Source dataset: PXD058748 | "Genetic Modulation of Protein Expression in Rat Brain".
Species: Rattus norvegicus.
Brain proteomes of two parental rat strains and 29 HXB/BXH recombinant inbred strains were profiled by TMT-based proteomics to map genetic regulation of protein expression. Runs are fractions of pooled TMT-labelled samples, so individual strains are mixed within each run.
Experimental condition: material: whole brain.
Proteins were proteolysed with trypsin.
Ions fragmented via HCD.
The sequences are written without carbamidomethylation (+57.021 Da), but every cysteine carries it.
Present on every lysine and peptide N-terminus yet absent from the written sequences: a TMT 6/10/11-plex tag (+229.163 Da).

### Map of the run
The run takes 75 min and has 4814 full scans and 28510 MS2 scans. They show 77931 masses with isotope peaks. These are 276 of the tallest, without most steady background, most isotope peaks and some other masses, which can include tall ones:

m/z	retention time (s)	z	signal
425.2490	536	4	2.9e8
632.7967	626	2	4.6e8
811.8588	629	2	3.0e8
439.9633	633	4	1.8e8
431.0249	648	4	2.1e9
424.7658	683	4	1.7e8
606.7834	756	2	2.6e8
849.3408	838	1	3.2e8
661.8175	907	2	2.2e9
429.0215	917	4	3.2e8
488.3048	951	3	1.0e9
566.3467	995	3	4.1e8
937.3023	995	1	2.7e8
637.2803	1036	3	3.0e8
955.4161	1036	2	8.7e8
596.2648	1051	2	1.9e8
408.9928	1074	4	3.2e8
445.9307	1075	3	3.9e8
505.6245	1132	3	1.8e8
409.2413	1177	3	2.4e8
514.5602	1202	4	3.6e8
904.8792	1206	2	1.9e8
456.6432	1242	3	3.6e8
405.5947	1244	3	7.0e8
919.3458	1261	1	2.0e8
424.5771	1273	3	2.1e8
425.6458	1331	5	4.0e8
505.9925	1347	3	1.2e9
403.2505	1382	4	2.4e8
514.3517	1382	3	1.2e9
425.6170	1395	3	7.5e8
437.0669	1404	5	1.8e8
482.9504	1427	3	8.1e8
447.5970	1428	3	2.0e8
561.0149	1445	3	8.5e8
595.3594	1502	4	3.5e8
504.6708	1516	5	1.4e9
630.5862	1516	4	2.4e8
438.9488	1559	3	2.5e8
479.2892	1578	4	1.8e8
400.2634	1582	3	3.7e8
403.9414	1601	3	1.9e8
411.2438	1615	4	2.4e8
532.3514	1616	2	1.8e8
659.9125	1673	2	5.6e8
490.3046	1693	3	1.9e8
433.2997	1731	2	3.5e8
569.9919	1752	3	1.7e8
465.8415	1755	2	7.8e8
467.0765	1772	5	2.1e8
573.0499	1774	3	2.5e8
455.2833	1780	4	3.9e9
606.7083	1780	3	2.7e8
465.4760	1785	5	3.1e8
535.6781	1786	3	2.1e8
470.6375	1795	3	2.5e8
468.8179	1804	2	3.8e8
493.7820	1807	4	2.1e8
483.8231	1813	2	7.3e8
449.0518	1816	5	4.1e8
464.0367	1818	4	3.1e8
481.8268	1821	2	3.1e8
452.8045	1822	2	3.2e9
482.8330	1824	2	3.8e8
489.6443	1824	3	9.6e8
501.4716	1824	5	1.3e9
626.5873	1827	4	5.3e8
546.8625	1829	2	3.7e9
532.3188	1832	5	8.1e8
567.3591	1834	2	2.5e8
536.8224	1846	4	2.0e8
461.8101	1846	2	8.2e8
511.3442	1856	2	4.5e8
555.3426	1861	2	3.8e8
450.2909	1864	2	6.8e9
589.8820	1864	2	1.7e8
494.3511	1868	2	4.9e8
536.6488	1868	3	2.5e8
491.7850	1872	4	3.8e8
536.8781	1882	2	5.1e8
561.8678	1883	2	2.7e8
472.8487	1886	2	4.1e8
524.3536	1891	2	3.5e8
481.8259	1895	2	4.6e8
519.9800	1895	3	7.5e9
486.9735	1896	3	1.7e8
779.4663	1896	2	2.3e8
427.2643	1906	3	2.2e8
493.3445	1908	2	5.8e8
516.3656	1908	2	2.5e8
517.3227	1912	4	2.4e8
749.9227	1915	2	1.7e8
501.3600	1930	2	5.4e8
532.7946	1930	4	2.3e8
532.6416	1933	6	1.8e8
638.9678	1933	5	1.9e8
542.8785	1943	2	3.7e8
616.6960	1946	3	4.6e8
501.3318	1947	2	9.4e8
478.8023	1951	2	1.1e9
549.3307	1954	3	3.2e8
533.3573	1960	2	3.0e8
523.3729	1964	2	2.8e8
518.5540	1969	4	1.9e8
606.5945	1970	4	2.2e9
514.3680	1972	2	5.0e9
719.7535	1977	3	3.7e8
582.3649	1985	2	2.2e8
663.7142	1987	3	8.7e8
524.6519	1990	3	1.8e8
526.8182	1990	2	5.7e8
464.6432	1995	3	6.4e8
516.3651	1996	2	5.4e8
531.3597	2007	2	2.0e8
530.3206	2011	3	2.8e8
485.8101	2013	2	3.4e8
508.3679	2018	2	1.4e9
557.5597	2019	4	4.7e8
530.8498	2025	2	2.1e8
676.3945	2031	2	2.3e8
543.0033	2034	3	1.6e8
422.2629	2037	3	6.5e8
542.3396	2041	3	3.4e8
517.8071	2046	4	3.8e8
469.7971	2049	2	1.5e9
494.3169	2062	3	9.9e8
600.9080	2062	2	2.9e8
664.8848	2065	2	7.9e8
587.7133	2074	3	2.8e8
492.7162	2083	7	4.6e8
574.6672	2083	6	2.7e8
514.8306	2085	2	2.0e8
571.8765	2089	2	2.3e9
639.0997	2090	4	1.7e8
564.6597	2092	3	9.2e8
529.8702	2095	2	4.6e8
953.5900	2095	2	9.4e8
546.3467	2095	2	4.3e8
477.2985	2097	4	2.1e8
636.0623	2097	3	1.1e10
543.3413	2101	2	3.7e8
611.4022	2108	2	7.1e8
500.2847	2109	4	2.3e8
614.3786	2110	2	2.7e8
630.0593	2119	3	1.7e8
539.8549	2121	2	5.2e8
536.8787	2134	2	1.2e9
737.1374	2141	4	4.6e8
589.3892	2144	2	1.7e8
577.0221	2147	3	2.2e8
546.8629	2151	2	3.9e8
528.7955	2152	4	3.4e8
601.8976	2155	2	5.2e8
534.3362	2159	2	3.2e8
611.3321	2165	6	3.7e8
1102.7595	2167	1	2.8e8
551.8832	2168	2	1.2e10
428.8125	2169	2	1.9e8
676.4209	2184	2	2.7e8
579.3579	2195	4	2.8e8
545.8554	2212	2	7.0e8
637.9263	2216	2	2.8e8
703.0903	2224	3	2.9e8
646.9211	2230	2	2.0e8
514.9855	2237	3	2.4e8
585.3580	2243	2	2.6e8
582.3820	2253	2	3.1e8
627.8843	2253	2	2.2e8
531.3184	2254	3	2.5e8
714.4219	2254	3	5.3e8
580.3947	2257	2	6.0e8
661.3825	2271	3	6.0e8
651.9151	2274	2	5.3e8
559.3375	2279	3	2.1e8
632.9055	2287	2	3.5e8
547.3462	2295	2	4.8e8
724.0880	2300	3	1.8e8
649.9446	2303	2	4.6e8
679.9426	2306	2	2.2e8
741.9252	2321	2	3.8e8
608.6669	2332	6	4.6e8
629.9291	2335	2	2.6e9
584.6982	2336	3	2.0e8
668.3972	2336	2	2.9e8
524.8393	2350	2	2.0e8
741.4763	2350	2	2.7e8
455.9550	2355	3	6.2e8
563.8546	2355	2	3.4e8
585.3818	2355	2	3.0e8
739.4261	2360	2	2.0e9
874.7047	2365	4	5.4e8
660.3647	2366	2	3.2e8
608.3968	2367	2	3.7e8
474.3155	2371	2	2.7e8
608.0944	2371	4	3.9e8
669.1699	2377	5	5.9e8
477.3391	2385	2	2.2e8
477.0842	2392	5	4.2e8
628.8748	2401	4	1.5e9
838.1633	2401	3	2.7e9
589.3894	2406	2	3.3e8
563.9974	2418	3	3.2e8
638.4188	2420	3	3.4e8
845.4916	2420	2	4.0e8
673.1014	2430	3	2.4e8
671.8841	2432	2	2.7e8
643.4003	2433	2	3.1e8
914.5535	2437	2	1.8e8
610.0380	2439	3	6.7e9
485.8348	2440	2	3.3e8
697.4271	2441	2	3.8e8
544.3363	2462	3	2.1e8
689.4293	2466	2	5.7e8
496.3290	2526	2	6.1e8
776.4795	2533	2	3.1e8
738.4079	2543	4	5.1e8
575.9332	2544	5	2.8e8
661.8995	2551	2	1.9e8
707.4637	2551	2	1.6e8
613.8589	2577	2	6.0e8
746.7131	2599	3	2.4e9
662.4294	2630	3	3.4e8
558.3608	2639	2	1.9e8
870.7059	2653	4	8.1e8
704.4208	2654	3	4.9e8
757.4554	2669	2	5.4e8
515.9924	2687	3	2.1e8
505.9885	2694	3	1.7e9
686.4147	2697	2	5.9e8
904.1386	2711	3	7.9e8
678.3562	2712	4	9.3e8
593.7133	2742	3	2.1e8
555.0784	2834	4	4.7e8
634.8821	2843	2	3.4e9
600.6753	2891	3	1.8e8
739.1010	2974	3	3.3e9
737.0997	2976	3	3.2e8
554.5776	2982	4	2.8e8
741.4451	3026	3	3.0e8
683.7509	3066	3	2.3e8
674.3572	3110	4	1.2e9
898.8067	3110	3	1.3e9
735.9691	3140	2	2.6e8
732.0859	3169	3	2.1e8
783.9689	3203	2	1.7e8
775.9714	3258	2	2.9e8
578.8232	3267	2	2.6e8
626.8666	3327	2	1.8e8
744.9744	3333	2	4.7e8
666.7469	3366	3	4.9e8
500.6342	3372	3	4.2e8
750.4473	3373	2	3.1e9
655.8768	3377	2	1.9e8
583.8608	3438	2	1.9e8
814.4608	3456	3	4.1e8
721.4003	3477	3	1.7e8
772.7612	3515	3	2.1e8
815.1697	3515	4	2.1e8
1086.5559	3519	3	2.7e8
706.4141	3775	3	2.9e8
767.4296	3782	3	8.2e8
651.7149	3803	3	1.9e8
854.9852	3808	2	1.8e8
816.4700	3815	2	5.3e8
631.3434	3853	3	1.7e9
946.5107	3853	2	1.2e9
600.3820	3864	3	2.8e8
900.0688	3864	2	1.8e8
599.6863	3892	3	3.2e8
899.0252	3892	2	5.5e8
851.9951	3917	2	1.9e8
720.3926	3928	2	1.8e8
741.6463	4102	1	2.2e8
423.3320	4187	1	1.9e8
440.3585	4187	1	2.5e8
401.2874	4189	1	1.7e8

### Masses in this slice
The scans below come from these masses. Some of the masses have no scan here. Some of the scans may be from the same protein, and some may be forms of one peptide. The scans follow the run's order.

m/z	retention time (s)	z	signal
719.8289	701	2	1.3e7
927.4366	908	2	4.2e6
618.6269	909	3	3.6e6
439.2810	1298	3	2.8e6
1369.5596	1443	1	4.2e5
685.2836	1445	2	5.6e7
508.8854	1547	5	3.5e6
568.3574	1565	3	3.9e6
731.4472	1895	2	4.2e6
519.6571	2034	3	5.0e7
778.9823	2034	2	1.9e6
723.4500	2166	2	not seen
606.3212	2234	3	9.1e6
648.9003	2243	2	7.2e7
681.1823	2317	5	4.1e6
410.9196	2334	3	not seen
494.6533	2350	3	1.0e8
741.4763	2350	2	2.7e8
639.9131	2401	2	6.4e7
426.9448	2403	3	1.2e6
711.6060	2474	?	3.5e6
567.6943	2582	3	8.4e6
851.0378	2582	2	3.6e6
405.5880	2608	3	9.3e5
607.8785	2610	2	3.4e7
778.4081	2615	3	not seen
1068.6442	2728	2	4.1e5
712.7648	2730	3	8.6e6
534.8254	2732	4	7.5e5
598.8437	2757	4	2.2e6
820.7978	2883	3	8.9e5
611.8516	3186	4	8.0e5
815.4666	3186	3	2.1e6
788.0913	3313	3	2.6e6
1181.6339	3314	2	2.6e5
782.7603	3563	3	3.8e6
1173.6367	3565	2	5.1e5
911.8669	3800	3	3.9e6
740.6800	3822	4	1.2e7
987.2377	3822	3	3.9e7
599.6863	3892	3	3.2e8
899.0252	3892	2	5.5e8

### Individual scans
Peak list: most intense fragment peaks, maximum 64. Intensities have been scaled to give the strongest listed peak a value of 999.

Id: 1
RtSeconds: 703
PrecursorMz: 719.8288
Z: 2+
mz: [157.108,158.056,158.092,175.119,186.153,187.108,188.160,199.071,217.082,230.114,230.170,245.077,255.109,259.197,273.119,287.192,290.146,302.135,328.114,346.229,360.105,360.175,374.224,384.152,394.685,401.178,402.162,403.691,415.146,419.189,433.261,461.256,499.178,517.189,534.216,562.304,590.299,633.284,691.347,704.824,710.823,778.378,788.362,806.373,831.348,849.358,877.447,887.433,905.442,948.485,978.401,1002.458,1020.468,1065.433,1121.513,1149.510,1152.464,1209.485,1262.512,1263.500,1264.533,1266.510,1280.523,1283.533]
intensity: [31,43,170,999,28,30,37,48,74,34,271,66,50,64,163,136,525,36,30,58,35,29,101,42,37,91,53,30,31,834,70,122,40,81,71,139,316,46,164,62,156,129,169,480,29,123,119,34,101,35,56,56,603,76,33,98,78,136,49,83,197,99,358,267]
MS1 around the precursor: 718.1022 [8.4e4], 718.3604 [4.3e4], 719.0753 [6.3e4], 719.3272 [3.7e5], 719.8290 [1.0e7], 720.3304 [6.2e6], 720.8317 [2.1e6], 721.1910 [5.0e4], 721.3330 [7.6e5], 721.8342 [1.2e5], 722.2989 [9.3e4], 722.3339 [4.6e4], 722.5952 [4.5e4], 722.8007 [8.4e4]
Explained peaks: y1-H2O+ (157.11); y1-NH3+ (158.09); y1+ (175.12); int. SV (187.11); int. SE-H2O (199.07); int. SE (217.08); whole tag (230.17); int. DE (245.08); a1+ (259.20); y2-NH3+ (273.12); b1+ (287.19); y2+ (290.15); int. SVD (302.14); a2+ (346.23); int. DED (360.11); b2+ (374.22); y3-H2O+ (401.18); y3-NH3+ (402.16); y3+ (419.19); a3+ (433.26); b3+ (461.26); y4-NH3+ (517.19); y4+ (534.22); a4+ (562.30); b4+ (590.30); y5+ (633.28); p-H2O++ (710.82); a6+ (778.38); b6-H2O+ (788.36); b6+ (806.37); y7-H2O+ (831.35); y7+ (849.36); a7+ (877.45); b7-H2O+ (887.43); b7+ (905.44); y8+ (978.40); b8-H2O+ (1002.46); b8+ (1020.47); y9+ (1065.43); a9+ (1121.51); b9+ (1149.51); y10+ (1152.46); b10+ (1264.53)
Potential peptides:
1) GSSEESVDEDR	99%
Protein: Ankyrin 2 (Ank2, A0A0G2KAS9)

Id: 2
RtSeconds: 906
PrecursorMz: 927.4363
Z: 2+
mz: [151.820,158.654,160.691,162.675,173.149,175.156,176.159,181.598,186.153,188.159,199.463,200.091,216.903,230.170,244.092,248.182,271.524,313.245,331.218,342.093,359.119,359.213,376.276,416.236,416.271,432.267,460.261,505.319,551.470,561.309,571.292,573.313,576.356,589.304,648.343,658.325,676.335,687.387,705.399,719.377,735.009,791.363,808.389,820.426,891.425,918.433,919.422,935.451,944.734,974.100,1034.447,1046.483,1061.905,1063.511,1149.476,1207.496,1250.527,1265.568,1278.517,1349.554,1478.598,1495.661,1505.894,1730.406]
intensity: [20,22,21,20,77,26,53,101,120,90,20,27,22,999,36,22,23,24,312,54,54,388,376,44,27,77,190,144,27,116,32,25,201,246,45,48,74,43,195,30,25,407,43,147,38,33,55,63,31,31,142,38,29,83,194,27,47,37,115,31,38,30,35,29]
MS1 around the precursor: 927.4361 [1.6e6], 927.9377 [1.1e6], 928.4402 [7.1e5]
Explained peaks: whole tag (230.17); int. DQ (244.09); a1+ (331.22); int. DQD (359.12); b1+ (359.21); y1+ (376.28); a2+ (432.27); b2+ (460.26); y2+ (505.32); a3+ (561.31); b3-H2O+ (571.29); y3+ (576.36); b3+ (589.30); a4+ (648.34); b4-H2O+ (658.33); b4+ (676.34); y4-H2O+ (687.39); y4+ (705.40); b5+ (791.36); y5+ (820.43); a6+ (891.43); p-H2O++ (918.43); b6+ (919.42); y6+ (935.45); b7+ (1034.45); y7-NH3+ (1046.48); y7+ (1063.51); b8+ (1149.48); a9+ (1250.53); y9+ (1265.57); b9+ (1278.52); b10+ (1349.55); b11+ (1478.60); y11+ (1495.66)
Potential peptides:
1) ETESDQDDEAEK	99%
Protein: Ankyrin 3 (Ank3, A0ABK0M8U1)

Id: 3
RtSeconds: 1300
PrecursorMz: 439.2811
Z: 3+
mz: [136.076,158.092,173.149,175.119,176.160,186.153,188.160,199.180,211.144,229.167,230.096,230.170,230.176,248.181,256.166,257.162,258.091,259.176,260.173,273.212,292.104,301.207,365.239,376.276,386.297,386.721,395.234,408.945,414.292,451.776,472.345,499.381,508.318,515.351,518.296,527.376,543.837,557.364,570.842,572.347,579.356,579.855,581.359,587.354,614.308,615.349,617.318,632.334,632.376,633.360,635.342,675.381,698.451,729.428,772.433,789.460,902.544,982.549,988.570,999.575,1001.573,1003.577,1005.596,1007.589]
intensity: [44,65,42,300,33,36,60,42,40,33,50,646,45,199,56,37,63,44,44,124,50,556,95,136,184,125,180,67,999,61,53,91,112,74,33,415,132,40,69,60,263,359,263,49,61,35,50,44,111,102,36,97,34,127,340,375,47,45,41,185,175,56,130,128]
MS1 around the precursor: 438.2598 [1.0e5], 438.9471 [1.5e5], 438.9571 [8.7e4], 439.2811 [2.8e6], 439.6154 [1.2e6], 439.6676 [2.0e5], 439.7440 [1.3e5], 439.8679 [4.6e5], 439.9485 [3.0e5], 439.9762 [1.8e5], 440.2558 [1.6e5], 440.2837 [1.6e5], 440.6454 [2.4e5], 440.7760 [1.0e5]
Explained peaks: y1-NH3+ (158.09); y1+ (175.12); int. IP (211.14); int. PC-CO (230.10); whole tag (230.17); int. PC (258.09); a1+ (273.21); b1+ (301.21); a2+ (386.30); y4-NH3++ (386.72); y4++ (395.23); b2+ (414.29); y5++ (451.78); a3+ (499.38); y6++ (508.32); y2-NH3+ (515.35); int. CK (518.30); b3+ (527.38); int. PCK (615.35); y3-NH3+ (675.38); y4-NH3+ (772.43); y4+ (789.46); y5+ (902.54)
Potential peptides:
1) ALIPCKR	95%
Protein: Mammalian ependymin-related protein 1 (Epdr1, Q5XII0)

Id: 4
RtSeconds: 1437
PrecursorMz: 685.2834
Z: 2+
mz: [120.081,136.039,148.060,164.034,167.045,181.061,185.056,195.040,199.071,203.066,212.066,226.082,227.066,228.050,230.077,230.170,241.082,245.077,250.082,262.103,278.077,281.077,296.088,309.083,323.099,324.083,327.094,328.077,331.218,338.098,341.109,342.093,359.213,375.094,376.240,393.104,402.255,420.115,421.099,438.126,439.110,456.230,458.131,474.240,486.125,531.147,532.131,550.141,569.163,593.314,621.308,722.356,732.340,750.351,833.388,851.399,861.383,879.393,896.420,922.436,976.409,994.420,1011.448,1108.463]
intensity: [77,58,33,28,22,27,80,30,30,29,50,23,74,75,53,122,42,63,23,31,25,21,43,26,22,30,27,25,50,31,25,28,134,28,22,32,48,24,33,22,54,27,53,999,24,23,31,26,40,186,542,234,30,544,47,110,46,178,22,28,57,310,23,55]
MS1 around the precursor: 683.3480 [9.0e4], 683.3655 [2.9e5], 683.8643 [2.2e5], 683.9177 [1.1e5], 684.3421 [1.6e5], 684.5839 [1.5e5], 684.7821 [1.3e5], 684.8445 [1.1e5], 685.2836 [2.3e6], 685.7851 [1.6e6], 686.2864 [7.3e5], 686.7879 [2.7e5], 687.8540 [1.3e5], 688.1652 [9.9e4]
Explained peaks: Imm-F (120.08); y1+ (148.06); int. DN (230.08); whole tag (230.17); y2-NH3+ (245.08); y2+ (262.10); a1+ (331.22); b1+ (359.21); b2-H2O+ (456.23); b2+ (474.24); a3+ (593.31); b3+ (621.31); a4+ (722.36); b4-H2O+ (732.34); b4+ (750.35); a5+ (851.40); b5-H2O+ (861.38); b5+ (879.39); b6-H2O+ (976.41); b6+ (994.42); b7+ (1108.46)
Potential peptides:
1) EDFEEDNNE	99%
Protein: Ankyrin 2 (Ank2, A0A0G2KAS9)

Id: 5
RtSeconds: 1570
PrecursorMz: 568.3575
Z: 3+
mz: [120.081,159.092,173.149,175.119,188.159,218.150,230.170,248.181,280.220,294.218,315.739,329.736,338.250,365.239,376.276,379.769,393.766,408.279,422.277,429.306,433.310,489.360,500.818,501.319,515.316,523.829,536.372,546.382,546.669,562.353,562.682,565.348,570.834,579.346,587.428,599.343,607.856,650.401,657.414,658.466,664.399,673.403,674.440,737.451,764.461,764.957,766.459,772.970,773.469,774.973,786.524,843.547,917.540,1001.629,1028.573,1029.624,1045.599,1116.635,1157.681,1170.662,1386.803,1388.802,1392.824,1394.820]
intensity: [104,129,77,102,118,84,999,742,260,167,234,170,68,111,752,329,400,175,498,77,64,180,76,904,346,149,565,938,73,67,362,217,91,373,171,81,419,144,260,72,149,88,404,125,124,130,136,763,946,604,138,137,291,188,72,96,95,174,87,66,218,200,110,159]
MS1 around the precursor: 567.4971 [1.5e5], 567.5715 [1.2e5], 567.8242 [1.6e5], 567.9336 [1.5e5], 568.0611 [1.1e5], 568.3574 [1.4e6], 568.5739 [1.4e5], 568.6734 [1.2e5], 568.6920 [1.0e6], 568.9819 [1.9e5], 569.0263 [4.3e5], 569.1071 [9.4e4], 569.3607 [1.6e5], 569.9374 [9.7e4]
Explained peaks: Imm-W (159.09); whole tag (230.17); b1++ (294.22); b2++ (329.74); y1+ (376.28); b3++ (393.77); b4++ (422.28); y2+ (489.36); b5++ (515.32); y3+ (546.38); p-H2O+++ (562.35); p-NH3+++ (562.68); b6-NH3++ (570.83); b6++ (579.35); b1+ (587.43); b7-NH3++ (599.34); b7++ (607.86); y4-NH3+ (657.41); b2+ (658.47); b8++ (664.40); y4+ (674.44); b3+ (786.52); b4+ (843.55); y6+ (917.54); a5+ (1001.63); y7-NH3+ (1028.57); b5+ (1029.62); y7+ (1045.60); y8+ (1116.64); b6+ (1157.68)
Potential peptides:
1) KAQGWQGLK	99%
Protein: Peptidyl-prolyl cis-trans isomerase D (Ppid, Q6DGG0)

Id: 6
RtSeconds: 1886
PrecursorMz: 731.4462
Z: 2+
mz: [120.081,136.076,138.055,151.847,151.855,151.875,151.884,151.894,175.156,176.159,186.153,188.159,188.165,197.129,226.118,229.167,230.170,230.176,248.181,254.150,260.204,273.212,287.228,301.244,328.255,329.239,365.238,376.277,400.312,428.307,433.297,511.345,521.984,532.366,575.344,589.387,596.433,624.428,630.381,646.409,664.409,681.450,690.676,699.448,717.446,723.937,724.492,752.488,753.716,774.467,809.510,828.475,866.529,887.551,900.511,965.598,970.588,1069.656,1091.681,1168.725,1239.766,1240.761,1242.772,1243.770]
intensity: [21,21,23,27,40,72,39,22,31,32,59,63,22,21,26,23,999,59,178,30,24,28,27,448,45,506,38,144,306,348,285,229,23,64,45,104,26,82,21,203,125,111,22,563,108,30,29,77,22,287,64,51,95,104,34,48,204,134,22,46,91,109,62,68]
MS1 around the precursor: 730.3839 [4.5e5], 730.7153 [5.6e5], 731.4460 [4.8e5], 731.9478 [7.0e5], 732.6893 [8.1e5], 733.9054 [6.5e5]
Explained peaks: whole tag (230.17); a1+ (301.24); b1+ (329.24); y1+ (376.28); a2+ (400.31); b2+ (428.31); y2+ (433.30); b3-CH4SO+ (511.35); y3+ (532.37); b3+ (575.34); y4+ (589.39); b4-CH4SO+ (624.43); y5+ (646.41); b5-CH4SO+ (681.45); p-CH4SO++ (699.45); y6+ (717.45); b6-CH4SO+ (752.49); y7+ (774.47); b7-CH4SO+ (809.51); b8-CH4SO+ (866.53); y8+ (887.55); b9-CH4SO+ (965.60); y9-CH4SO+ (970.59); y10-CH4SO+ (1069.66)
Potential peptides:
1) VVM(ox)LGAGGVGK	99%
Protein: GTP-binding protein Rit2 (Rit2, Q5BJQ5)

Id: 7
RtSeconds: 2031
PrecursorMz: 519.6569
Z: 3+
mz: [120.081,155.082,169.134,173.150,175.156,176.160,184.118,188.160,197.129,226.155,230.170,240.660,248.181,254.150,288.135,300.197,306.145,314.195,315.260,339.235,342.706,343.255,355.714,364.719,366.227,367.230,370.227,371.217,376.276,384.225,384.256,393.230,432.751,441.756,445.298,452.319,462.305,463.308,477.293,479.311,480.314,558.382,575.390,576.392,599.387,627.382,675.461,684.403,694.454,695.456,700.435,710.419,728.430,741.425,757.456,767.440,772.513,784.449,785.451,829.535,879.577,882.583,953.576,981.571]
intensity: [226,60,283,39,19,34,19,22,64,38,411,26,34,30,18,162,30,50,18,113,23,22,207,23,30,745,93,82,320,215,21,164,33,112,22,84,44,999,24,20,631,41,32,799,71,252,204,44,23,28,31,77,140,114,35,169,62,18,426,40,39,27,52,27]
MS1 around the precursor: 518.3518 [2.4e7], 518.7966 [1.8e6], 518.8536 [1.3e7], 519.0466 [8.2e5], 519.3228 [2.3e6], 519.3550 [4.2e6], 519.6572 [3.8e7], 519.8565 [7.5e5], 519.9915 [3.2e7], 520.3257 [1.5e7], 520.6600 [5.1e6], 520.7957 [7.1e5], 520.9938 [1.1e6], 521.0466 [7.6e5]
Explained peaks: Imm-F (120.08); int. GP (155.08); int. PV-CO (169.13); b1++ (184.12); int. PV (197.13); whole tag (230.17); b2++ (240.66); int. GPV (254.15); int. FTG-H2O (288.14); int. FTG (306.15); b3++ (314.20); a1+ (339.24); b4-H2O++ (355.71); b4++ (364.72); b1+ (367.23); y1+ (376.28); b5-H2O++ (384.23); b5++ (393.23); b6-H2O++ (432.75); b6++ (441.76); y2-H2O+ (445.30); a2+ (452.32); b2-H2O+ (462.31); y2+ (463.31); b2+ (480.31); y3-H2O+ (558.38); y3+ (576.39); a3+ (599.39); b3+ (627.38); y4+ (675.46); a4+ (700.44); b4-H2O+ (710.42); b4+ (728.43); a5+ (757.46); b5-H2O+ (767.44); y5+ (772.51); b5+ (785.45); y6+ (829.54); a7+ (953.58); b7+ (981.57)
Potential peptides:
1) HLFTGPVLSK	99%
Protein: Fumarylacetoacetase (Fah, P25093)

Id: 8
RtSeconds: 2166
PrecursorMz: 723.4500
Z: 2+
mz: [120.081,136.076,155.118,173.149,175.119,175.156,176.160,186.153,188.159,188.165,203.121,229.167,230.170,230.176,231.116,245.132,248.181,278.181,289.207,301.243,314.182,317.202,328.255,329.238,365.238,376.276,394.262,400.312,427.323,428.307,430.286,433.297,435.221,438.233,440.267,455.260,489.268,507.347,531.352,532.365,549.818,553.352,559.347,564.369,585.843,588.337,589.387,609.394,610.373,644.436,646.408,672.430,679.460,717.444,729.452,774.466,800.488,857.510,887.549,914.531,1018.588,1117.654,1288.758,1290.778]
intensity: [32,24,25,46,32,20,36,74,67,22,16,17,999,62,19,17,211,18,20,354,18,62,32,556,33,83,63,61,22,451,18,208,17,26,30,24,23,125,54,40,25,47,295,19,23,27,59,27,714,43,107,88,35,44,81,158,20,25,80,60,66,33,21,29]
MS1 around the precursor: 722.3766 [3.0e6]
Compared with scan 6, this peptide measures about 15.99 Da lighter. The peaks in common include that scan's y1+, y2+, y3+, y4+, y5+, y6+, y7+ and y8+. Shifted by that mass: that scan's b3+ to 559.35.
Explained peaks: int. VM-CO (203.12); whole tag (230.17); int. VM (231.12); int. ML (245.13); a1+ (301.24); b1+ (329.24); y1+ (376.28); a2+ (400.31); b2+ (428.31); y2+ (433.30); a3+ (531.35); y3+ (532.37); b3+ (559.35); y4+ (589.39); a4+ (644.44); y5+ (646.41); b4+ (672.43); y6+ (717.44); b5+ (729.45); y7+ (774.47); b6+ (800.49); b7+ (857.51); y8+ (887.55); b8+ (914.53); y9+ (1018.59); y10+ (1117.65)
Potential peptides:
1) VVMLGAGGVGK	99%
Protein: GTP-binding protein Rit2 (Rit2, Q5BJQ5)

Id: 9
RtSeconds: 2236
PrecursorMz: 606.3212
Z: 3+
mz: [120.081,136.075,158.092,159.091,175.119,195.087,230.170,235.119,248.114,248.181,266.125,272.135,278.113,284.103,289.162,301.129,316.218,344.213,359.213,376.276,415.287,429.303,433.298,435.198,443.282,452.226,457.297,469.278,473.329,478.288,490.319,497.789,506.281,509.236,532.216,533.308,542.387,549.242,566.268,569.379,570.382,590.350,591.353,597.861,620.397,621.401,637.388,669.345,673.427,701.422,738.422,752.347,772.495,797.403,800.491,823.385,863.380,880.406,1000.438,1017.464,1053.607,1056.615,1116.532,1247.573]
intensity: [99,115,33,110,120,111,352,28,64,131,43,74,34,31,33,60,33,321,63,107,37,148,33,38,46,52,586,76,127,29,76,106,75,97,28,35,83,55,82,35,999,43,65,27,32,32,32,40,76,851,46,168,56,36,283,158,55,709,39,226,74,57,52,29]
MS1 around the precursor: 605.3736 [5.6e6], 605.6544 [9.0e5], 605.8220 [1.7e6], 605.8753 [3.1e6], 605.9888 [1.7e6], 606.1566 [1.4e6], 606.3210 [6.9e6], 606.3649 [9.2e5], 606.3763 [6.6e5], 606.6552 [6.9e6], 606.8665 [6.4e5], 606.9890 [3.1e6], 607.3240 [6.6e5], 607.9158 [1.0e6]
Explained peaks: Imm-Y (136.08); y1-NH3+ (158.09); Imm-W (159.09); y1+ (175.12); int. HG (195.09); whole tag (230.17); int. HGA (266.13); y2-NH3+ (272.14); int. NY (278.11); y2+ (289.16); int. WN (301.13); a1+ (316.22); b1+ (344.21); a2+ (429.30); y3-NH3+ (435.20); y3+ (452.23); b2+ (457.30); b6++ (469.28); b7++ (497.79); y8++ (509.24); b8++ (533.31); a3+ (542.39); y4-NH3+ (549.24); y4+ (566.27); b3+ (570.38); a4+ (673.43); b4+ (701.42); y5+ (752.35); a5+ (772.50); b5+ (800.49); y6+ (823.39); y7-NH3+ (863.38); y7+ (880.41); y8-NH3+ (1000.44); y8+ (1017.46); y9+ (1116.53); y10+ (1247.57)
Potential peptides:
1) NLLMVHGAWNYNR	99%
Protein: Phospholipid-transporting ATPase (Atp8a1, A6JDA0)

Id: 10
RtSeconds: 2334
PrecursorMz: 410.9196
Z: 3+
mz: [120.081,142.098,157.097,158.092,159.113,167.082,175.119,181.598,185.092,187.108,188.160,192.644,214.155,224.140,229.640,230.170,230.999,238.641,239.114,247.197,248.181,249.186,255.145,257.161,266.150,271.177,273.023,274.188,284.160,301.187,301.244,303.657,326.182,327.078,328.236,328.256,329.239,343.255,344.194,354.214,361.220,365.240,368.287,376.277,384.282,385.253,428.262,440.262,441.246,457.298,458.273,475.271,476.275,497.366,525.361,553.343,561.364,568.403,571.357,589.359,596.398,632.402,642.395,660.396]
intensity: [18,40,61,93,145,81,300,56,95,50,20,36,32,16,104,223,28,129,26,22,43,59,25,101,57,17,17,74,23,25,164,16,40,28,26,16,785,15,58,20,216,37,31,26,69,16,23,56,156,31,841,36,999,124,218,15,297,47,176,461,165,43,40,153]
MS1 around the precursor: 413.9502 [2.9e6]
Explained peaks: int. PS-CO (157.10); y1-NH3+ (158.09); int. SV-CO (159.11); int. PS-H2O (167.08); y1+ (175.12); int. PS (185.09); int. SV (187.11); y4++ (229.64); whole tag (230.17); y2-NH3+ (257.16); int. PSV-H2O (266.15); y2+ (274.19); int. PSV (284.16); a1+ (301.24); b1+ (329.24); y3-NH3+ (344.19); y3+ (361.22); y4-H2O+ (440.26); y4-NH3+ (441.25); y4+ (458.27); b2+ (476.28); b3-CH4SO+ (525.36); y5-H2O+ (553.34); a3+ (561.36); y5+ (571.36); b3+ (589.36); b4-CH4SO+ (596.40); a4+ (632.40); y6+ (642.40); b4+ (660.40)
Potential peptides:
1) VM(ox)LALPSVR	99%
Protein: Protein phosphatase 1 regulatory subunit 7 (Ppp1r7, Q5HZV9)

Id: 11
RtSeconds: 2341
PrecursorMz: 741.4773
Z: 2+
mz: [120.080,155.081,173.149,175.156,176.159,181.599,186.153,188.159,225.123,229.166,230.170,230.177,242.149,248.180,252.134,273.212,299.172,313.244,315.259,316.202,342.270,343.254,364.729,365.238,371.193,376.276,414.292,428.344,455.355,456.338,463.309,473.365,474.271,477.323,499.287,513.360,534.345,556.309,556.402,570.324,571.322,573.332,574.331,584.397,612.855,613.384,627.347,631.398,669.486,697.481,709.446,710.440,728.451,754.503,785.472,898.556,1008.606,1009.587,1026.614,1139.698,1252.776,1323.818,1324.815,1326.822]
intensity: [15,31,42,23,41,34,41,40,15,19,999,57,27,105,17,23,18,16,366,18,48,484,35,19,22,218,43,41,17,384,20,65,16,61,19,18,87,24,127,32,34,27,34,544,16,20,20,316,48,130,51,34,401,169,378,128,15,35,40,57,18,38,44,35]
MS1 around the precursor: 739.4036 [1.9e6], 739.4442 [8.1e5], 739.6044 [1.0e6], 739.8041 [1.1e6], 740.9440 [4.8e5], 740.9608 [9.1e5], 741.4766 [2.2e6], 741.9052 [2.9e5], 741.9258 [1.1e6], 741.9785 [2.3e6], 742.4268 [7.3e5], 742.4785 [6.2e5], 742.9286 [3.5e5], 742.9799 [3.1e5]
Explained peaks: int. GP (155.08); whole tag (230.17); int. LQ (242.15); int. GPP (252.13); int. QLG (299.17); a1+ (315.26); b1+ (343.25); y5++ (364.73); y1+ (376.28); a2+ (428.34); b2+ (456.34); y2+ (477.32); y3+ (534.35); a3+ (556.40); b3+ (584.40); y4-H2O+ (613.38); y4+ (631.40); a4+ (669.49); b4+ (697.48); y5-H2O+ (710.44); y5+ (728.45); b5+ (754.50); y6+ (785.47); y7+ (898.56); y8-H2O+ (1008.61); y8-NH3+ (1009.59); y8+ (1026.61); y9+ (1139.70)
Potential peptides:
1) ILQLGPPGTK	99%
Protein: Ankyrin 2 (Ank2, A0A0G2KAS9)

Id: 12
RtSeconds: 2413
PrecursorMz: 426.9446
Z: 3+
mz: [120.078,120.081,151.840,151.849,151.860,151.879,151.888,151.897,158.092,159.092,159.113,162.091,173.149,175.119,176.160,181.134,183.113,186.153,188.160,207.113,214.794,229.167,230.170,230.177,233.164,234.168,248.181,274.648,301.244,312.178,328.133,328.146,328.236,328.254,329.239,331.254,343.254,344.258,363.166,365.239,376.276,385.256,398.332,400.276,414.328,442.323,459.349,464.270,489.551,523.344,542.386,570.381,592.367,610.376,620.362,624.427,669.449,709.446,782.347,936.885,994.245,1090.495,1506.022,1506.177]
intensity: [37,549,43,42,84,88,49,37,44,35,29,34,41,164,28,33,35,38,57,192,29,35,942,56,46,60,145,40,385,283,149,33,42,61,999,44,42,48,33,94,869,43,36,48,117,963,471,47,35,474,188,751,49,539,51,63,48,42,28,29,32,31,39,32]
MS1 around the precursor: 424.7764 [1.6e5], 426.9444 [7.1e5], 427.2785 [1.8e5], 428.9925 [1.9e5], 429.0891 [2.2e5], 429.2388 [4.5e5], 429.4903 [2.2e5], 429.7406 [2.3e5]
Explained peaks: Imm-F (120.08); whole tag (230.17); a1+ (301.24); b1+ (329.24); y1+ (376.28); a2+ (414.33); b2+ (442.32); y2+ (523.34); a3+ (542.39); b3+ (570.38); y3-H2O+ (592.37); y3+ (610.38); b4+ (669.45); y4+ (709.45)
Potential peptides:
1) VLQVSFK	98%
Protein: ELAV-like protein (Elavl3, A0A8I6ATM0) (or a close relative)

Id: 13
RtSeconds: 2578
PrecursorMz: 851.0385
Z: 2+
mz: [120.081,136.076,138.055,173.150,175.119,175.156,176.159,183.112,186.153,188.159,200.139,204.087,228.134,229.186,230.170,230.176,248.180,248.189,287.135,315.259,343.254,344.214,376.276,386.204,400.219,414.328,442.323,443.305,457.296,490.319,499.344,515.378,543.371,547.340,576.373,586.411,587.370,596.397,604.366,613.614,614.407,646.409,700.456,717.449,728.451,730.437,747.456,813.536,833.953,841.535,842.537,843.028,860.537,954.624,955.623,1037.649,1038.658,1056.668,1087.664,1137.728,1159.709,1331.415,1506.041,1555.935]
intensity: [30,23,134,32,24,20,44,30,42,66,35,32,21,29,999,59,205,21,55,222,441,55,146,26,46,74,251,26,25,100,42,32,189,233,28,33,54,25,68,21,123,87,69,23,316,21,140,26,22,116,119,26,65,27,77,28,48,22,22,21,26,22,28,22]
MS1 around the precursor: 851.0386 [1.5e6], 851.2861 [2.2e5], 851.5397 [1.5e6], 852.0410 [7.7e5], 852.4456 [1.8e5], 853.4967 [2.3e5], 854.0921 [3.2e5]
Explained peaks: int. NI-CO (200.14); int. NI (228.13); whole tag (230.17); int. TAN (287.14); a1+ (315.26); b1+ (343.25); y1+ (376.28); int. VTAN (386.20); int. TANI (400.22); a2+ (414.33); b2+ (442.32); y2+ (490.32); a3+ (515.38); b3+ (543.37); y3+ (547.34); a4+ (586.41); b4-H2O+ (596.40); b4+ (614.41); y4+ (646.41); a5+ (700.46); b5+ (728.45); y5-NH3+ (730.44); y5+ (747.46); a6+ (813.54); b6+ (841.54); b6+ iso1 (842.54); y6+ (860.54); b7+ (954.62); y7-H2O+ (955.62); b8-H2O+ (1037.65); y8+ (1087.66)
Potential peptides:
1) LVTANIITVGNK	99%
Protein: Arsenite methyltransferase (As3mt, Q8VHT6)

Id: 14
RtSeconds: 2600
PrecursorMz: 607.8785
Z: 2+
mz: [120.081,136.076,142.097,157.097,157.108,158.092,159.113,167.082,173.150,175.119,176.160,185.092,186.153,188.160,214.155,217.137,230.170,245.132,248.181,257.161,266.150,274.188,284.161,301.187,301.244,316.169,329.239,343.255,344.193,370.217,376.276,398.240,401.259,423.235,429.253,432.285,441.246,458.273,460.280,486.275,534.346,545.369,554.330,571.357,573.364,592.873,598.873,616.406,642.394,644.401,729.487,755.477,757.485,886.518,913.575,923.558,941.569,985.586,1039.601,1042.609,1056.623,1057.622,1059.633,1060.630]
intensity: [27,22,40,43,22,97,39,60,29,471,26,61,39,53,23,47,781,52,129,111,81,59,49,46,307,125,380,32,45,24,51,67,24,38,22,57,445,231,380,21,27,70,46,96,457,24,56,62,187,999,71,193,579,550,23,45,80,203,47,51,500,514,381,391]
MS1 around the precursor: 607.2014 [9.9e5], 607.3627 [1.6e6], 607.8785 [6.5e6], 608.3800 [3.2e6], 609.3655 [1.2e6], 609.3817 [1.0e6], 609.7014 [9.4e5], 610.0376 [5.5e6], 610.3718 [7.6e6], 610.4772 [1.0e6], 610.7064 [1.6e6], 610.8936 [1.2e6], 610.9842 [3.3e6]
Relative to scan 10, the neutral mass is about 15.99 Da lighter. Shared peaks include scan 10's b1+, y1+, y2+, y4+, y5+ and y6+. Moved by the same mass: scan 10's b2+ to 460.28, b3+ to 573.36, b4+ to 644.40.
Explained peaks: int. PS-CO (157.10); y1-H2O+ (157.11); y1-NH3+ (158.09); int. PS-H2O (167.08); y1+ (175.12); int. PS (185.09); int. ML-CO (217.14); whole tag (230.17); int. ML (245.13); y2-NH3+ (257.16); int. PSV-H2O (266.15); y2+ (274.19); int. PSV (284.16); a1+ (301.24); int. MLA (316.17); b1+ (329.24); y3-NH3+ (344.19); int. MLAL (429.25); a2+ (432.29); y4-NH3+ (441.25); y4+ (458.27); b2+ (460.28); a3+ (545.37); y5-NH3+ (554.33); y5+ (571.36); b3+ (573.36); p-H2O++ (598.87); a4+ (616.41); y6+ (642.39); b4+ (644.40); a5+ (729.49); y7+ (755.48); b5+ (757.49); y8+ (886.52); a7+ (913.58); b7-H2O+ (923.56); b7+ (941.57)
Potential peptides:
1) VMLALPSVR	99%
Protein: Protein phosphatase 1 regulatory subunit 7 (Ppp1r7, Q5HZV9)

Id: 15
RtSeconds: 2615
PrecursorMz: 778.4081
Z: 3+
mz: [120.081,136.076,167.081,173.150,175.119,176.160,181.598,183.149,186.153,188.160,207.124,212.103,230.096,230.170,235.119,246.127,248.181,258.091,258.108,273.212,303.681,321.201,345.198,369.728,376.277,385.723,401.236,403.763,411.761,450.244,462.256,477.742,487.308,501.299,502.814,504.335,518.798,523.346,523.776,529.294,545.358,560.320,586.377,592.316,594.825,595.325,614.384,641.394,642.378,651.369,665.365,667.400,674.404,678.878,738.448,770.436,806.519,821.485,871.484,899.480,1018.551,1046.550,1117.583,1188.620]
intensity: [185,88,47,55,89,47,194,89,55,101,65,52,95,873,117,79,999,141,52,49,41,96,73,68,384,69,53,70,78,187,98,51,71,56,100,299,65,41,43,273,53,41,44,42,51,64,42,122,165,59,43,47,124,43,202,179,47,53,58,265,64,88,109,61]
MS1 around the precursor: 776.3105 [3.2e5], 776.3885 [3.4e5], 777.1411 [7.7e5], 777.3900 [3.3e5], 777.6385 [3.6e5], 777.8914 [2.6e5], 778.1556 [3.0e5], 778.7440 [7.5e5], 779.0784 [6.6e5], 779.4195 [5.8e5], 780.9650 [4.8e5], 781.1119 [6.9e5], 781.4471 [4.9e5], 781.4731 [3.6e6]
Explained peaks: Imm-F (120.08); whole tag (230.17); y3++ (321.20); y4++ (369.73); y1+ (376.28); b2+ (401.24); y2-NH3+ (487.31); a3+ (501.30); y2+ (504.34); b3+ (529.29); a4+ (614.38); y3+ (641.39); b4+ (642.38); y4+ (738.45); b5+ (770.44); y5-CH4SO+ (821.49); a6+ (871.48); b6+ (899.48); a7+ (1018.55); b7+ (1046.55); b8+ (1117.58); b9+ (1188.62)
Potential peptides:
1) GNQLQEFAAM(ox)LM(ox)PHQK	99%
Protein: COP9 signalosome complex subunit 4 (Cops4, Q68FS2)

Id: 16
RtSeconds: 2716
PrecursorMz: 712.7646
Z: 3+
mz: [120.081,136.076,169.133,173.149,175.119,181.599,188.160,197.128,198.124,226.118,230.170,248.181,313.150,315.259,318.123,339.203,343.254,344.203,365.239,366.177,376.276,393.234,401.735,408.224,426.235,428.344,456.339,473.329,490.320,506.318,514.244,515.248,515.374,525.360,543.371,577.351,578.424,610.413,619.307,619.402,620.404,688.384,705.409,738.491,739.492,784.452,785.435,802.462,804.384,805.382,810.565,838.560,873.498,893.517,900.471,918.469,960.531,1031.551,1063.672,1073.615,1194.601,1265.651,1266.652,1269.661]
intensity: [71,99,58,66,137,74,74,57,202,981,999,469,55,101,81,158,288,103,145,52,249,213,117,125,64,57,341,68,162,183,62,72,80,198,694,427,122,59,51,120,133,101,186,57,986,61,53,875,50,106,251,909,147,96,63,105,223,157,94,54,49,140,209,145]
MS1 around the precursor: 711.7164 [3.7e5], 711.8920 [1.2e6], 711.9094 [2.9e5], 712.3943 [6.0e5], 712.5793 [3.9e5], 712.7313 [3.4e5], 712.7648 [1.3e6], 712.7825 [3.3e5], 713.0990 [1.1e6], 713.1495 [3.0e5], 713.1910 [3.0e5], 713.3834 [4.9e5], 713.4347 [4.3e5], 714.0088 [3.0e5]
Explained peaks: int. PV-CO (169.13); int. PV (197.13); int. PQ-CO (198.12); int. PQ (226.12); whole tag (230.17); int. PQS (313.15); a1+ (315.26); int. PQI (339.20); b1+ (343.25); y4-H2O++ (344.20); y1+ (376.28); y5++ (401.74); int. PQIS (426.24); a2+ (428.34); b2+ (456.34); y2+ (490.32); a3+ (515.37); b3-H2O+ (525.36); b3+ (543.37); y3+ (577.35); y4-NH3+ (688.38); y4+ (705.41); b5+ (739.49); y5-H2O+ (784.45); y5-NH3+ (785.44); y5+ (802.46); a6+ (810.57); b6+ (838.56); y6+ (873.50); y7+ (960.53); b8+ (1063.67); y8+ (1073.62)
Potential peptides:
1) LLSPVVPQISAPQSNK	99%
Protein: Nuclear pore complex protein Nup93 (Nup93, Q66HC5)

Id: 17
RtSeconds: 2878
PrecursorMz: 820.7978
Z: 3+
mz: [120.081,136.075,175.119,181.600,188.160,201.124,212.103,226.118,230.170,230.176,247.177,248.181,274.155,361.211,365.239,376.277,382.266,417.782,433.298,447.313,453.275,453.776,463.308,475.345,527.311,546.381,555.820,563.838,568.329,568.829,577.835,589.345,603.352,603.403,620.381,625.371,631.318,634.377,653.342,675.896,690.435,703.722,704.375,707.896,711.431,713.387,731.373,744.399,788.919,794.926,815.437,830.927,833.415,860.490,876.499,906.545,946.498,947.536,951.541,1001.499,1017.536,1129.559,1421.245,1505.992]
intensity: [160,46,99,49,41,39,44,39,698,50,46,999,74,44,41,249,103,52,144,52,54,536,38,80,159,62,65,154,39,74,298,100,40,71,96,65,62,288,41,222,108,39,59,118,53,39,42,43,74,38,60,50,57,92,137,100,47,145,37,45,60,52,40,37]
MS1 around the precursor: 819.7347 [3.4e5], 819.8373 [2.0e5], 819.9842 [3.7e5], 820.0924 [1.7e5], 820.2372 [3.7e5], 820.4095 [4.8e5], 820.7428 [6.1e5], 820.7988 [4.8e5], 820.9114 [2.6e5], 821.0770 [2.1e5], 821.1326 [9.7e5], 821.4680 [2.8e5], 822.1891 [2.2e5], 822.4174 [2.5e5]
Explained peaks: Imm-F (120.08); whole tag (230.17); y1+ (376.28); y2+ (433.30); b4++ (453.78); b5++ (527.31); y3+ (546.38); b6-H2O++ (568.83); b6++ (577.84); y4+ (603.40); b7-H2O++ (625.37); b7++ (634.38); y5+ (690.44); b8++ (707.90); y7+ (876.50); b4+ (906.55); y8+ (947.54)
Potential peptides:
1) KGFDFTLM(ox)VAGESGLGK	99%
Protein: Septin-4 (Septin4, A0A096MJN4) (or a close relative)

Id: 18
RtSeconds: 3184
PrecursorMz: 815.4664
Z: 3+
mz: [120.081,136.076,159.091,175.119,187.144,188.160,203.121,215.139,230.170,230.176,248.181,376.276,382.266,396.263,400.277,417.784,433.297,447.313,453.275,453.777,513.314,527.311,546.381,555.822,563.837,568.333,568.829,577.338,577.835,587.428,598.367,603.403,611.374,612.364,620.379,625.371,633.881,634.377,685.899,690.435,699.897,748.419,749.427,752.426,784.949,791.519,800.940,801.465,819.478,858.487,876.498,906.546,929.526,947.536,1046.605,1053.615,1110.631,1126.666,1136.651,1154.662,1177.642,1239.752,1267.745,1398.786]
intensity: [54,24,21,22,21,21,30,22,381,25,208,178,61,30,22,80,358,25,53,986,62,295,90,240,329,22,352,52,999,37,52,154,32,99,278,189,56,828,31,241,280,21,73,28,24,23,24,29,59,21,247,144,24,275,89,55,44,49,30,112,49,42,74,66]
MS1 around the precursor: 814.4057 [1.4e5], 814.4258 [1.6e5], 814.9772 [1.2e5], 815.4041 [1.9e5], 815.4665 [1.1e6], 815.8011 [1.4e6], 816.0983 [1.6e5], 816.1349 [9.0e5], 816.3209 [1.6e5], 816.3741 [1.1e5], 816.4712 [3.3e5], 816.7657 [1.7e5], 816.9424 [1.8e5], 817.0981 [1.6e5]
Relative to scan 17, the neutral mass is about 15.99 Da lighter. Recurring here: that scan's b7++, y1+, y2+, y3+, y4+, y5+, y7+ and y8+. Moved by the same mass, divided by the ion's charge: scan 17's b8++ to 699.90.
Explained peaks: Imm-F (120.08); int. TL-CO (187.14); int. TL (215.14); whole tag (230.17); y1+ (376.28); b3++ (396.26); y2+ (433.30); b4++ (453.78); b5++ (527.31); y3+ (546.38); b6-H2O++ (568.83); b6++ (577.84); b1+ (587.43); y4+ (603.40); b7-H2O++ (625.37); b7++ (634.38); y5+ (690.44); b8++ (699.90); b9++ (749.43); b10++ (784.95); b3+ (791.52); y6-H2O+ (801.47); y6+ (819.48); y7-H2O+ (858.49); y7+ (876.50); b4+ (906.55); y8-H2O+ (929.53); y8+ (947.54); y9+ (1046.61); b5+ (1053.62); a6+ (1126.67); b6-H2O+ (1136.65); b6+ (1154.66); y10+ (1177.64); a7+ (1239.75); b7+ (1267.75); b8+ (1398.79)
Potential peptides:
1) KGFDFTLMVAGESGLGK	99%
Protein: Septin-4 (Septin4, A0A096MJN4) (or a close relative)

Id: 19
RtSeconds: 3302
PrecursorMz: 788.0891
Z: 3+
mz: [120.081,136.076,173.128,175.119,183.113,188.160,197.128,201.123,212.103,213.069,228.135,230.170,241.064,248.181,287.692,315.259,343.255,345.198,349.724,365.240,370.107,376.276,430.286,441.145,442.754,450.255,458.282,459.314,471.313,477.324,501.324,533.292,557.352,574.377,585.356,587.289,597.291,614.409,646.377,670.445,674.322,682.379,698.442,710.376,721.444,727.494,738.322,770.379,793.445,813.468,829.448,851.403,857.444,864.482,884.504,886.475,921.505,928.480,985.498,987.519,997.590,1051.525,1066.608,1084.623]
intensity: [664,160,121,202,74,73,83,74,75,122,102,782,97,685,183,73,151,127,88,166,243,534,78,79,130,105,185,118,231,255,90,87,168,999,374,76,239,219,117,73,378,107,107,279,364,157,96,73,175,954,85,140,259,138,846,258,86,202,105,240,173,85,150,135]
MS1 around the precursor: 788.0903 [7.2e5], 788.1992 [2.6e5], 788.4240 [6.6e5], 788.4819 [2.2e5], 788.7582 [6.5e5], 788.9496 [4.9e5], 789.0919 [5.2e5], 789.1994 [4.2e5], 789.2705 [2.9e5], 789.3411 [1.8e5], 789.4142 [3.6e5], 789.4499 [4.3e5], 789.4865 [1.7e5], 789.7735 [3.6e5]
Explained peaks: y1+ (175.12); whole tag (230.17); a1+ (315.26); b1+ (343.26); b2+ (471.31); b3+ (585.36); y5-CH4SO+ (587.29); a4+ (670.45); y6-CH4SO+ (674.32); b4+ (698.44); y6+ (738.32); b5+ (813.47); y7+ (851.40); b6+ (884.50); y8-CH4SO+ (886.48); y9-CH4SO+ (987.52); b7+ (997.59); y9+ (1051.53); b8-H2O+ (1066.61); b8+ (1084.62)
Potential peptides:
1) LQNLDALSNLTVLSM(ox)QSNR	99%
Protein: Protein phosphatase 1 regulatory subunit 7 (Ppp1r7, Q5HZV9)

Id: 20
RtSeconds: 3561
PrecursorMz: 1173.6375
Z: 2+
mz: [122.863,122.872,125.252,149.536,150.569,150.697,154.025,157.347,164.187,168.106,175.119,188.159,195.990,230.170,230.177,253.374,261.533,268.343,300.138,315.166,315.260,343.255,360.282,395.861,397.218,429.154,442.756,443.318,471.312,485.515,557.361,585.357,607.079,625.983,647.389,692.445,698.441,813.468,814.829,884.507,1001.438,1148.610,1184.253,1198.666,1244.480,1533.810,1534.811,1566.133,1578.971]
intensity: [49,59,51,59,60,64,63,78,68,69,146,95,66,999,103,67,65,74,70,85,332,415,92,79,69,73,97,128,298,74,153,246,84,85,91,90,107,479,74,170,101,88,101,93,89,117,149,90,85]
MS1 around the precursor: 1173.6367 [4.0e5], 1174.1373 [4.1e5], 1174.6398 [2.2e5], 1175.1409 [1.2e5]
Relative to scan 19, this peptide measures about 15.99 Da lighter. Shared peaks include scan 19's b1+, b2+, b3+, b4+, b5+, b6+ and y1+.
Explained peaks: y1+ (175.12); whole tag (230.17); int. LSN (315.17); a1+ (315.26); b1+ (343.26); a2+ (443.32); b2+ (471.31); a3+ (557.36); b3+ (585.36); b4+ (698.44); b5+ (813.47); b6+ (884.51); y10+ (1148.61); b9+ (1198.67); y14+ (1533.81); y14+ iso1 (1534.81)
Potential peptides:
1) LQNLDALSNLTVLSMQSNR	90%
Protein: Protein phosphatase 1 regulatory subunit 7 (Ppp1r7, Q5HZV9)

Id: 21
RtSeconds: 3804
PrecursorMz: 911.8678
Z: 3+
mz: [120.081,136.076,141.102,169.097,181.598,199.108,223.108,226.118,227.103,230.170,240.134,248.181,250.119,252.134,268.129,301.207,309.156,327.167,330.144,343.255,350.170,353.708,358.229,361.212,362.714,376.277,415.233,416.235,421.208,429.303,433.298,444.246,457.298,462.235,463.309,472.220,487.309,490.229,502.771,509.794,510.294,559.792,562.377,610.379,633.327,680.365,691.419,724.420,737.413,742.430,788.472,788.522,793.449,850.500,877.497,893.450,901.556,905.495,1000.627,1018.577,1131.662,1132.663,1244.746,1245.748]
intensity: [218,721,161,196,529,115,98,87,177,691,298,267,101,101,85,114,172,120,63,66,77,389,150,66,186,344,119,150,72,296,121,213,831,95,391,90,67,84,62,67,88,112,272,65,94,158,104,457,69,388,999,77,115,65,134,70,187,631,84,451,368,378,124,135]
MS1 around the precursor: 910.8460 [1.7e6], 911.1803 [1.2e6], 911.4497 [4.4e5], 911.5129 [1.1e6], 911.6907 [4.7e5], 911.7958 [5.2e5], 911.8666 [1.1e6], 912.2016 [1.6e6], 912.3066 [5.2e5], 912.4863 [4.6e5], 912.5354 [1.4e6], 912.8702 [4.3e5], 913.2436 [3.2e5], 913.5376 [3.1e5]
Explained peaks: Imm-Y (136.08); int. PA-CO (141.10); int. PA (169.10); int. PT (199.11); int. PE (227.10); whole tag (230.17); int. PAA (240.13); b1+ (301.21); int. PAAS (327.17); int. SYV (350.17); b2+ (358.23); y1+ (376.28); int. ASYV (421.21); a3+ (429.30); b3+ (457.30); y2+ (463.31); int. PAASY (490.23); y3+ (562.38); y4+ (691.42); b6-H2O+ (724.42); b6+ (742.43); y5+ (788.47); y13-NH3++ (793.45); a7+ (877.50); y6+ (901.56); b7+ (905.50); y7+ (1000.63); b8+ (1018.58); b9+ (1131.66); b9+ iso1 (1132.66); b10+ (1244.75); b10+ iso1 (1245.75)
Potential peptides:
1) AGVPTSYLLIPAASYVLPEVSK	99%
Protein: Translation initiation factor eIF2B subunit delta (Eif2b4, Q63186)

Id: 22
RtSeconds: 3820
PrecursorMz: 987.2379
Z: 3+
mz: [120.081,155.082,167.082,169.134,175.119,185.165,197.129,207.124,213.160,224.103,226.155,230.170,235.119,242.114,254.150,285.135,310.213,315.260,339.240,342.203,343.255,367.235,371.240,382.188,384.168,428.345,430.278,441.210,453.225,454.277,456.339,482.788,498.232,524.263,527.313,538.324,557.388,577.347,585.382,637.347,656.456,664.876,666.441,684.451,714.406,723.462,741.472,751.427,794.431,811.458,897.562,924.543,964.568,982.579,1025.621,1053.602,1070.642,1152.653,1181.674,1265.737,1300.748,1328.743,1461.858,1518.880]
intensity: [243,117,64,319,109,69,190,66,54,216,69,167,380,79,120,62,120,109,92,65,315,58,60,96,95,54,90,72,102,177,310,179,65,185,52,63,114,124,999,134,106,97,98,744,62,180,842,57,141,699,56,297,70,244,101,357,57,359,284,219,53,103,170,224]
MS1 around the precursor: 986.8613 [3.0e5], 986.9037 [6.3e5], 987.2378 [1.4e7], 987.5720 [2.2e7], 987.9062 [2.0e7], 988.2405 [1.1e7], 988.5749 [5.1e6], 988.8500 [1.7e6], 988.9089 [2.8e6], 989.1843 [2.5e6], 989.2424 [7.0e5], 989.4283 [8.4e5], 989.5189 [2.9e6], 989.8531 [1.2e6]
Explained peaks: Imm-F (120.08); int. GP (155.08); int. PV-CO (169.13); y1+ (175.12); int. VI-CO (185.17); int. PV (197.13); int. PH-CO (207.12); int. VI (213.16); int. GPS-H2O (224.10); whole tag (230.17); int. PH (235.12); int. GPS (242.11); int. VGP (254.15); int. HF (285.14); int. PVI (310.21); a1+ (315.26); int. IEV (342.20); b1+ (343.26); int. LGPV (367.24); int. PHF (382.19); a2+ (428.35); y4+ (430.28); int. PSGAQ (441.21); int. PHFA (453.23); b2+ (456.34); int. PHFAA (524.26); int. PVIVE (538.32); a3+ (557.39); y5+ (577.35); b3+ (585.38); int. PHFAAL (637.35); a4+ (656.46); b4-H2O+ (666.44); b4+ (684.45); y6+ (714.41); b5-H2O+ (723.46); b5+ (741.47); y14-NH3++ (751.43); y7-NH3+ (794.43); y7+ (811.46); y8+ (924.54); b8-H2O+ (964.57); b8+ (982.58); y10+ (1152.65); b10+ (1181.67); y11+ (1265.74); a11+ (1300.75); b11+ (1328.74); y13+ (1461.86); y14+ (1518.88)
Potential peptides:
1) LIEVGPSGAQFLGPVIVEIPHFAALR	99%
Protein: a variant or close relative of Ankyrin 2 (Ank2, A0A0G2KAS9)

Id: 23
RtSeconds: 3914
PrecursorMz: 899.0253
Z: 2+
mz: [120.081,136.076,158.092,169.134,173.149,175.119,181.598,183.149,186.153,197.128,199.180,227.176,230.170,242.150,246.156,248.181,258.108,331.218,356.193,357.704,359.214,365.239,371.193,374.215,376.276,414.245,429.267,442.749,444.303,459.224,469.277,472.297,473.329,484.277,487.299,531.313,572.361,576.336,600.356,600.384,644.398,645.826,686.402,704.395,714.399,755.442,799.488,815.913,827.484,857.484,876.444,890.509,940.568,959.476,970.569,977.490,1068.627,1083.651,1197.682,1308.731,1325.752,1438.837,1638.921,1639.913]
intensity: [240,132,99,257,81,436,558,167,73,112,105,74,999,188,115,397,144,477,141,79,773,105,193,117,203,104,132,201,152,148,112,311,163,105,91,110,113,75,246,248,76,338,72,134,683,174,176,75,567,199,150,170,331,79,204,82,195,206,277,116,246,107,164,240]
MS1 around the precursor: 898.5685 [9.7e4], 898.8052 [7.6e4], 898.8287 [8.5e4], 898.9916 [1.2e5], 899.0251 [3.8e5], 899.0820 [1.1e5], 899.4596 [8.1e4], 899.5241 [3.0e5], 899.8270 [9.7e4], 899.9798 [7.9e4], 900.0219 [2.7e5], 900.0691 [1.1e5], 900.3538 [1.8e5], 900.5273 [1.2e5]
Explained peaks: y1-NH3+ (158.09); y1+ (175.12); int. LI-CO (199.18); int. LI (227.18); whole tag (230.17); int. LQ (242.15); y2+ (246.16); int. QE (258.11); a1+ (331.22); int. LQN (356.19); b1+ (359.21); int. IQE (371.19); y3+ (374.22); a2+ (444.30); int. LQNL (469.28); b2+ (472.30); int. LIQE (484.28); y4+ (487.30); a3+ (572.36); b3+ (600.36); y5+ (600.38); a4+ (686.40); b4+ (714.40); a5+ (799.49); b5+ (827.48); y7+ (857.48); p-NH3++ (890.51); b6+ (940.57); y8+ (970.57); b7+ (1068.63); y9+ (1083.65); y11-NH3+ (1308.73); y11+ (1325.75); y12+ (1438.84)
Potential peptides:
1) ELQNLIQELLQAR	99%
Protein: Calbindin (Calb1, P07171)

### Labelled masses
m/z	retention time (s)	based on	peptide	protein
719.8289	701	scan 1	GSSEESVDEDR	Ank2
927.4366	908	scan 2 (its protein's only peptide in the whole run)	ETESDQDDEAEK	Ank3 (rests on one peptide)
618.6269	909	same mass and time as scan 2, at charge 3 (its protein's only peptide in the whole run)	ETESDQDDEAEK	Ank3 (rests on one peptide)
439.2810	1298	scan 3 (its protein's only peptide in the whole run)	ALIPCKR	Epdr1 (rests on one peptide)
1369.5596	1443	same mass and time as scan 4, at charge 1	EDFEEDNNE	Ank2
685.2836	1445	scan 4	EDFEEDNNE	Ank2
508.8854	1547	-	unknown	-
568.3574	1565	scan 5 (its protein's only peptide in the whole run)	KAQGWQGLK	Ppid (rests on one peptide)
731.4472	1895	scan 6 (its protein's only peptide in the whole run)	VVM(ox)LGAGGVGK	Rit2 (rests on one peptide)
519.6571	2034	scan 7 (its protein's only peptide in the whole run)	HLFTGPVLSK	Fah (rests on one peptide)
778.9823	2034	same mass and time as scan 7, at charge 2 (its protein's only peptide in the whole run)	HLFTGPVLSK	Fah (rests on one peptide)
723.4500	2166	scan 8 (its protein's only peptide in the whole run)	VVMLGAGGVGK	Rit2 (rests on one peptide)
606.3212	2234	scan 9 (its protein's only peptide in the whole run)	NLLMVHGAWNYNR	Atp8a1 (rests on one peptide)
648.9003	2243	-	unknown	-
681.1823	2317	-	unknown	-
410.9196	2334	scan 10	VM(ox)LALPSVR	Ppp1r7
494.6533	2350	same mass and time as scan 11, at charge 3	ILQLGPPGTK	Ank2
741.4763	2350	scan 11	ILQLGPPGTK	Ank2
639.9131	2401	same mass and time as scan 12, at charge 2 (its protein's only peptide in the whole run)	VLQVSFK	Elavl3 (or a close relative) (rests on one peptide)
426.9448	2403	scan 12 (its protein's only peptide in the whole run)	VLQVSFK	Elavl3 (or a close relative) (rests on one peptide)
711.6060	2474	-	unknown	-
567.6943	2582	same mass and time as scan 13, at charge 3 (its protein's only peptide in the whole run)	LVTANIITVGNK	As3mt (rests on one peptide)
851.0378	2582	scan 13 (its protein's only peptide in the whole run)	LVTANIITVGNK	As3mt (rests on one peptide)
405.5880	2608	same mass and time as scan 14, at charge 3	VMLALPSVR	Ppp1r7
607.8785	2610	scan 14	VMLALPSVR	Ppp1r7
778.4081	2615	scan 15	GNQLQEFAAM(ox)LM(ox)PHQK	Cops4
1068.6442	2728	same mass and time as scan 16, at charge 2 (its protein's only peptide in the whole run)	LLSPVVPQISAPQSNK	Nup93 (rests on one peptide)
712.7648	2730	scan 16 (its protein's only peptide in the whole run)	LLSPVVPQISAPQSNK	Nup93 (rests on one peptide)
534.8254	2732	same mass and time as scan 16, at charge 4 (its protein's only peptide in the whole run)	LLSPVVPQISAPQSNK	Nup93 (rests on one peptide)
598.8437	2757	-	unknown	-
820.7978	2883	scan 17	KGFDFTLM(ox)VAGESGLGK	Septin4 (or a close relative)
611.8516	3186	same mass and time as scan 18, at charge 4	KGFDFTLMVAGESGLGK	Septin4 (or a close relative)
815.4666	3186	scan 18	KGFDFTLMVAGESGLGK	Septin4 (or a close relative)
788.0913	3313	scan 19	LQNLDALSNLTVLSM(ox)QSNR	Ppp1r7
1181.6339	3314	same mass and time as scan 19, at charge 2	LQNLDALSNLTVLSM(ox)QSNR	Ppp1r7
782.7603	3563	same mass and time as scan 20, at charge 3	LQNLDALSNLTVLSMQSNR	Ppp1r7
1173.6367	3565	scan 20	LQNLDALSNLTVLSMQSNR	Ppp1r7
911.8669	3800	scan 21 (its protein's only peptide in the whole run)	AGVPTSYLLIPAASYVLPEVSK	Eif2b4 (rests on one peptide)
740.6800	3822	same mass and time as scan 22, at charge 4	LIEVGPSGAQFLGPVIVEIPHFAALR	a variant or close relative of Ank2
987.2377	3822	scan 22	LIEVGPSGAQFLGPVIVEIPHFAALR	a variant or close relative of Ank2
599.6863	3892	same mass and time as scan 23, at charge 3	ELQNLIQELLQAR	Calb1
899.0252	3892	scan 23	ELQNLIQELLQAR	Calb1

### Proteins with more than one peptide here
- Scans 1, 4, 11 and 22: 4 peptides of Ankyrin 2 (Ank2, A0A0G2KAS9) or of its close relatives.
- Scans 10, 14, 19 and 20: 2 peptides of Protein phosphatase 1 regulatory subunit 7 (Ppp1r7, Q5HZV9). These scans cover residues 223-241 and 343-351 of its 360 residues.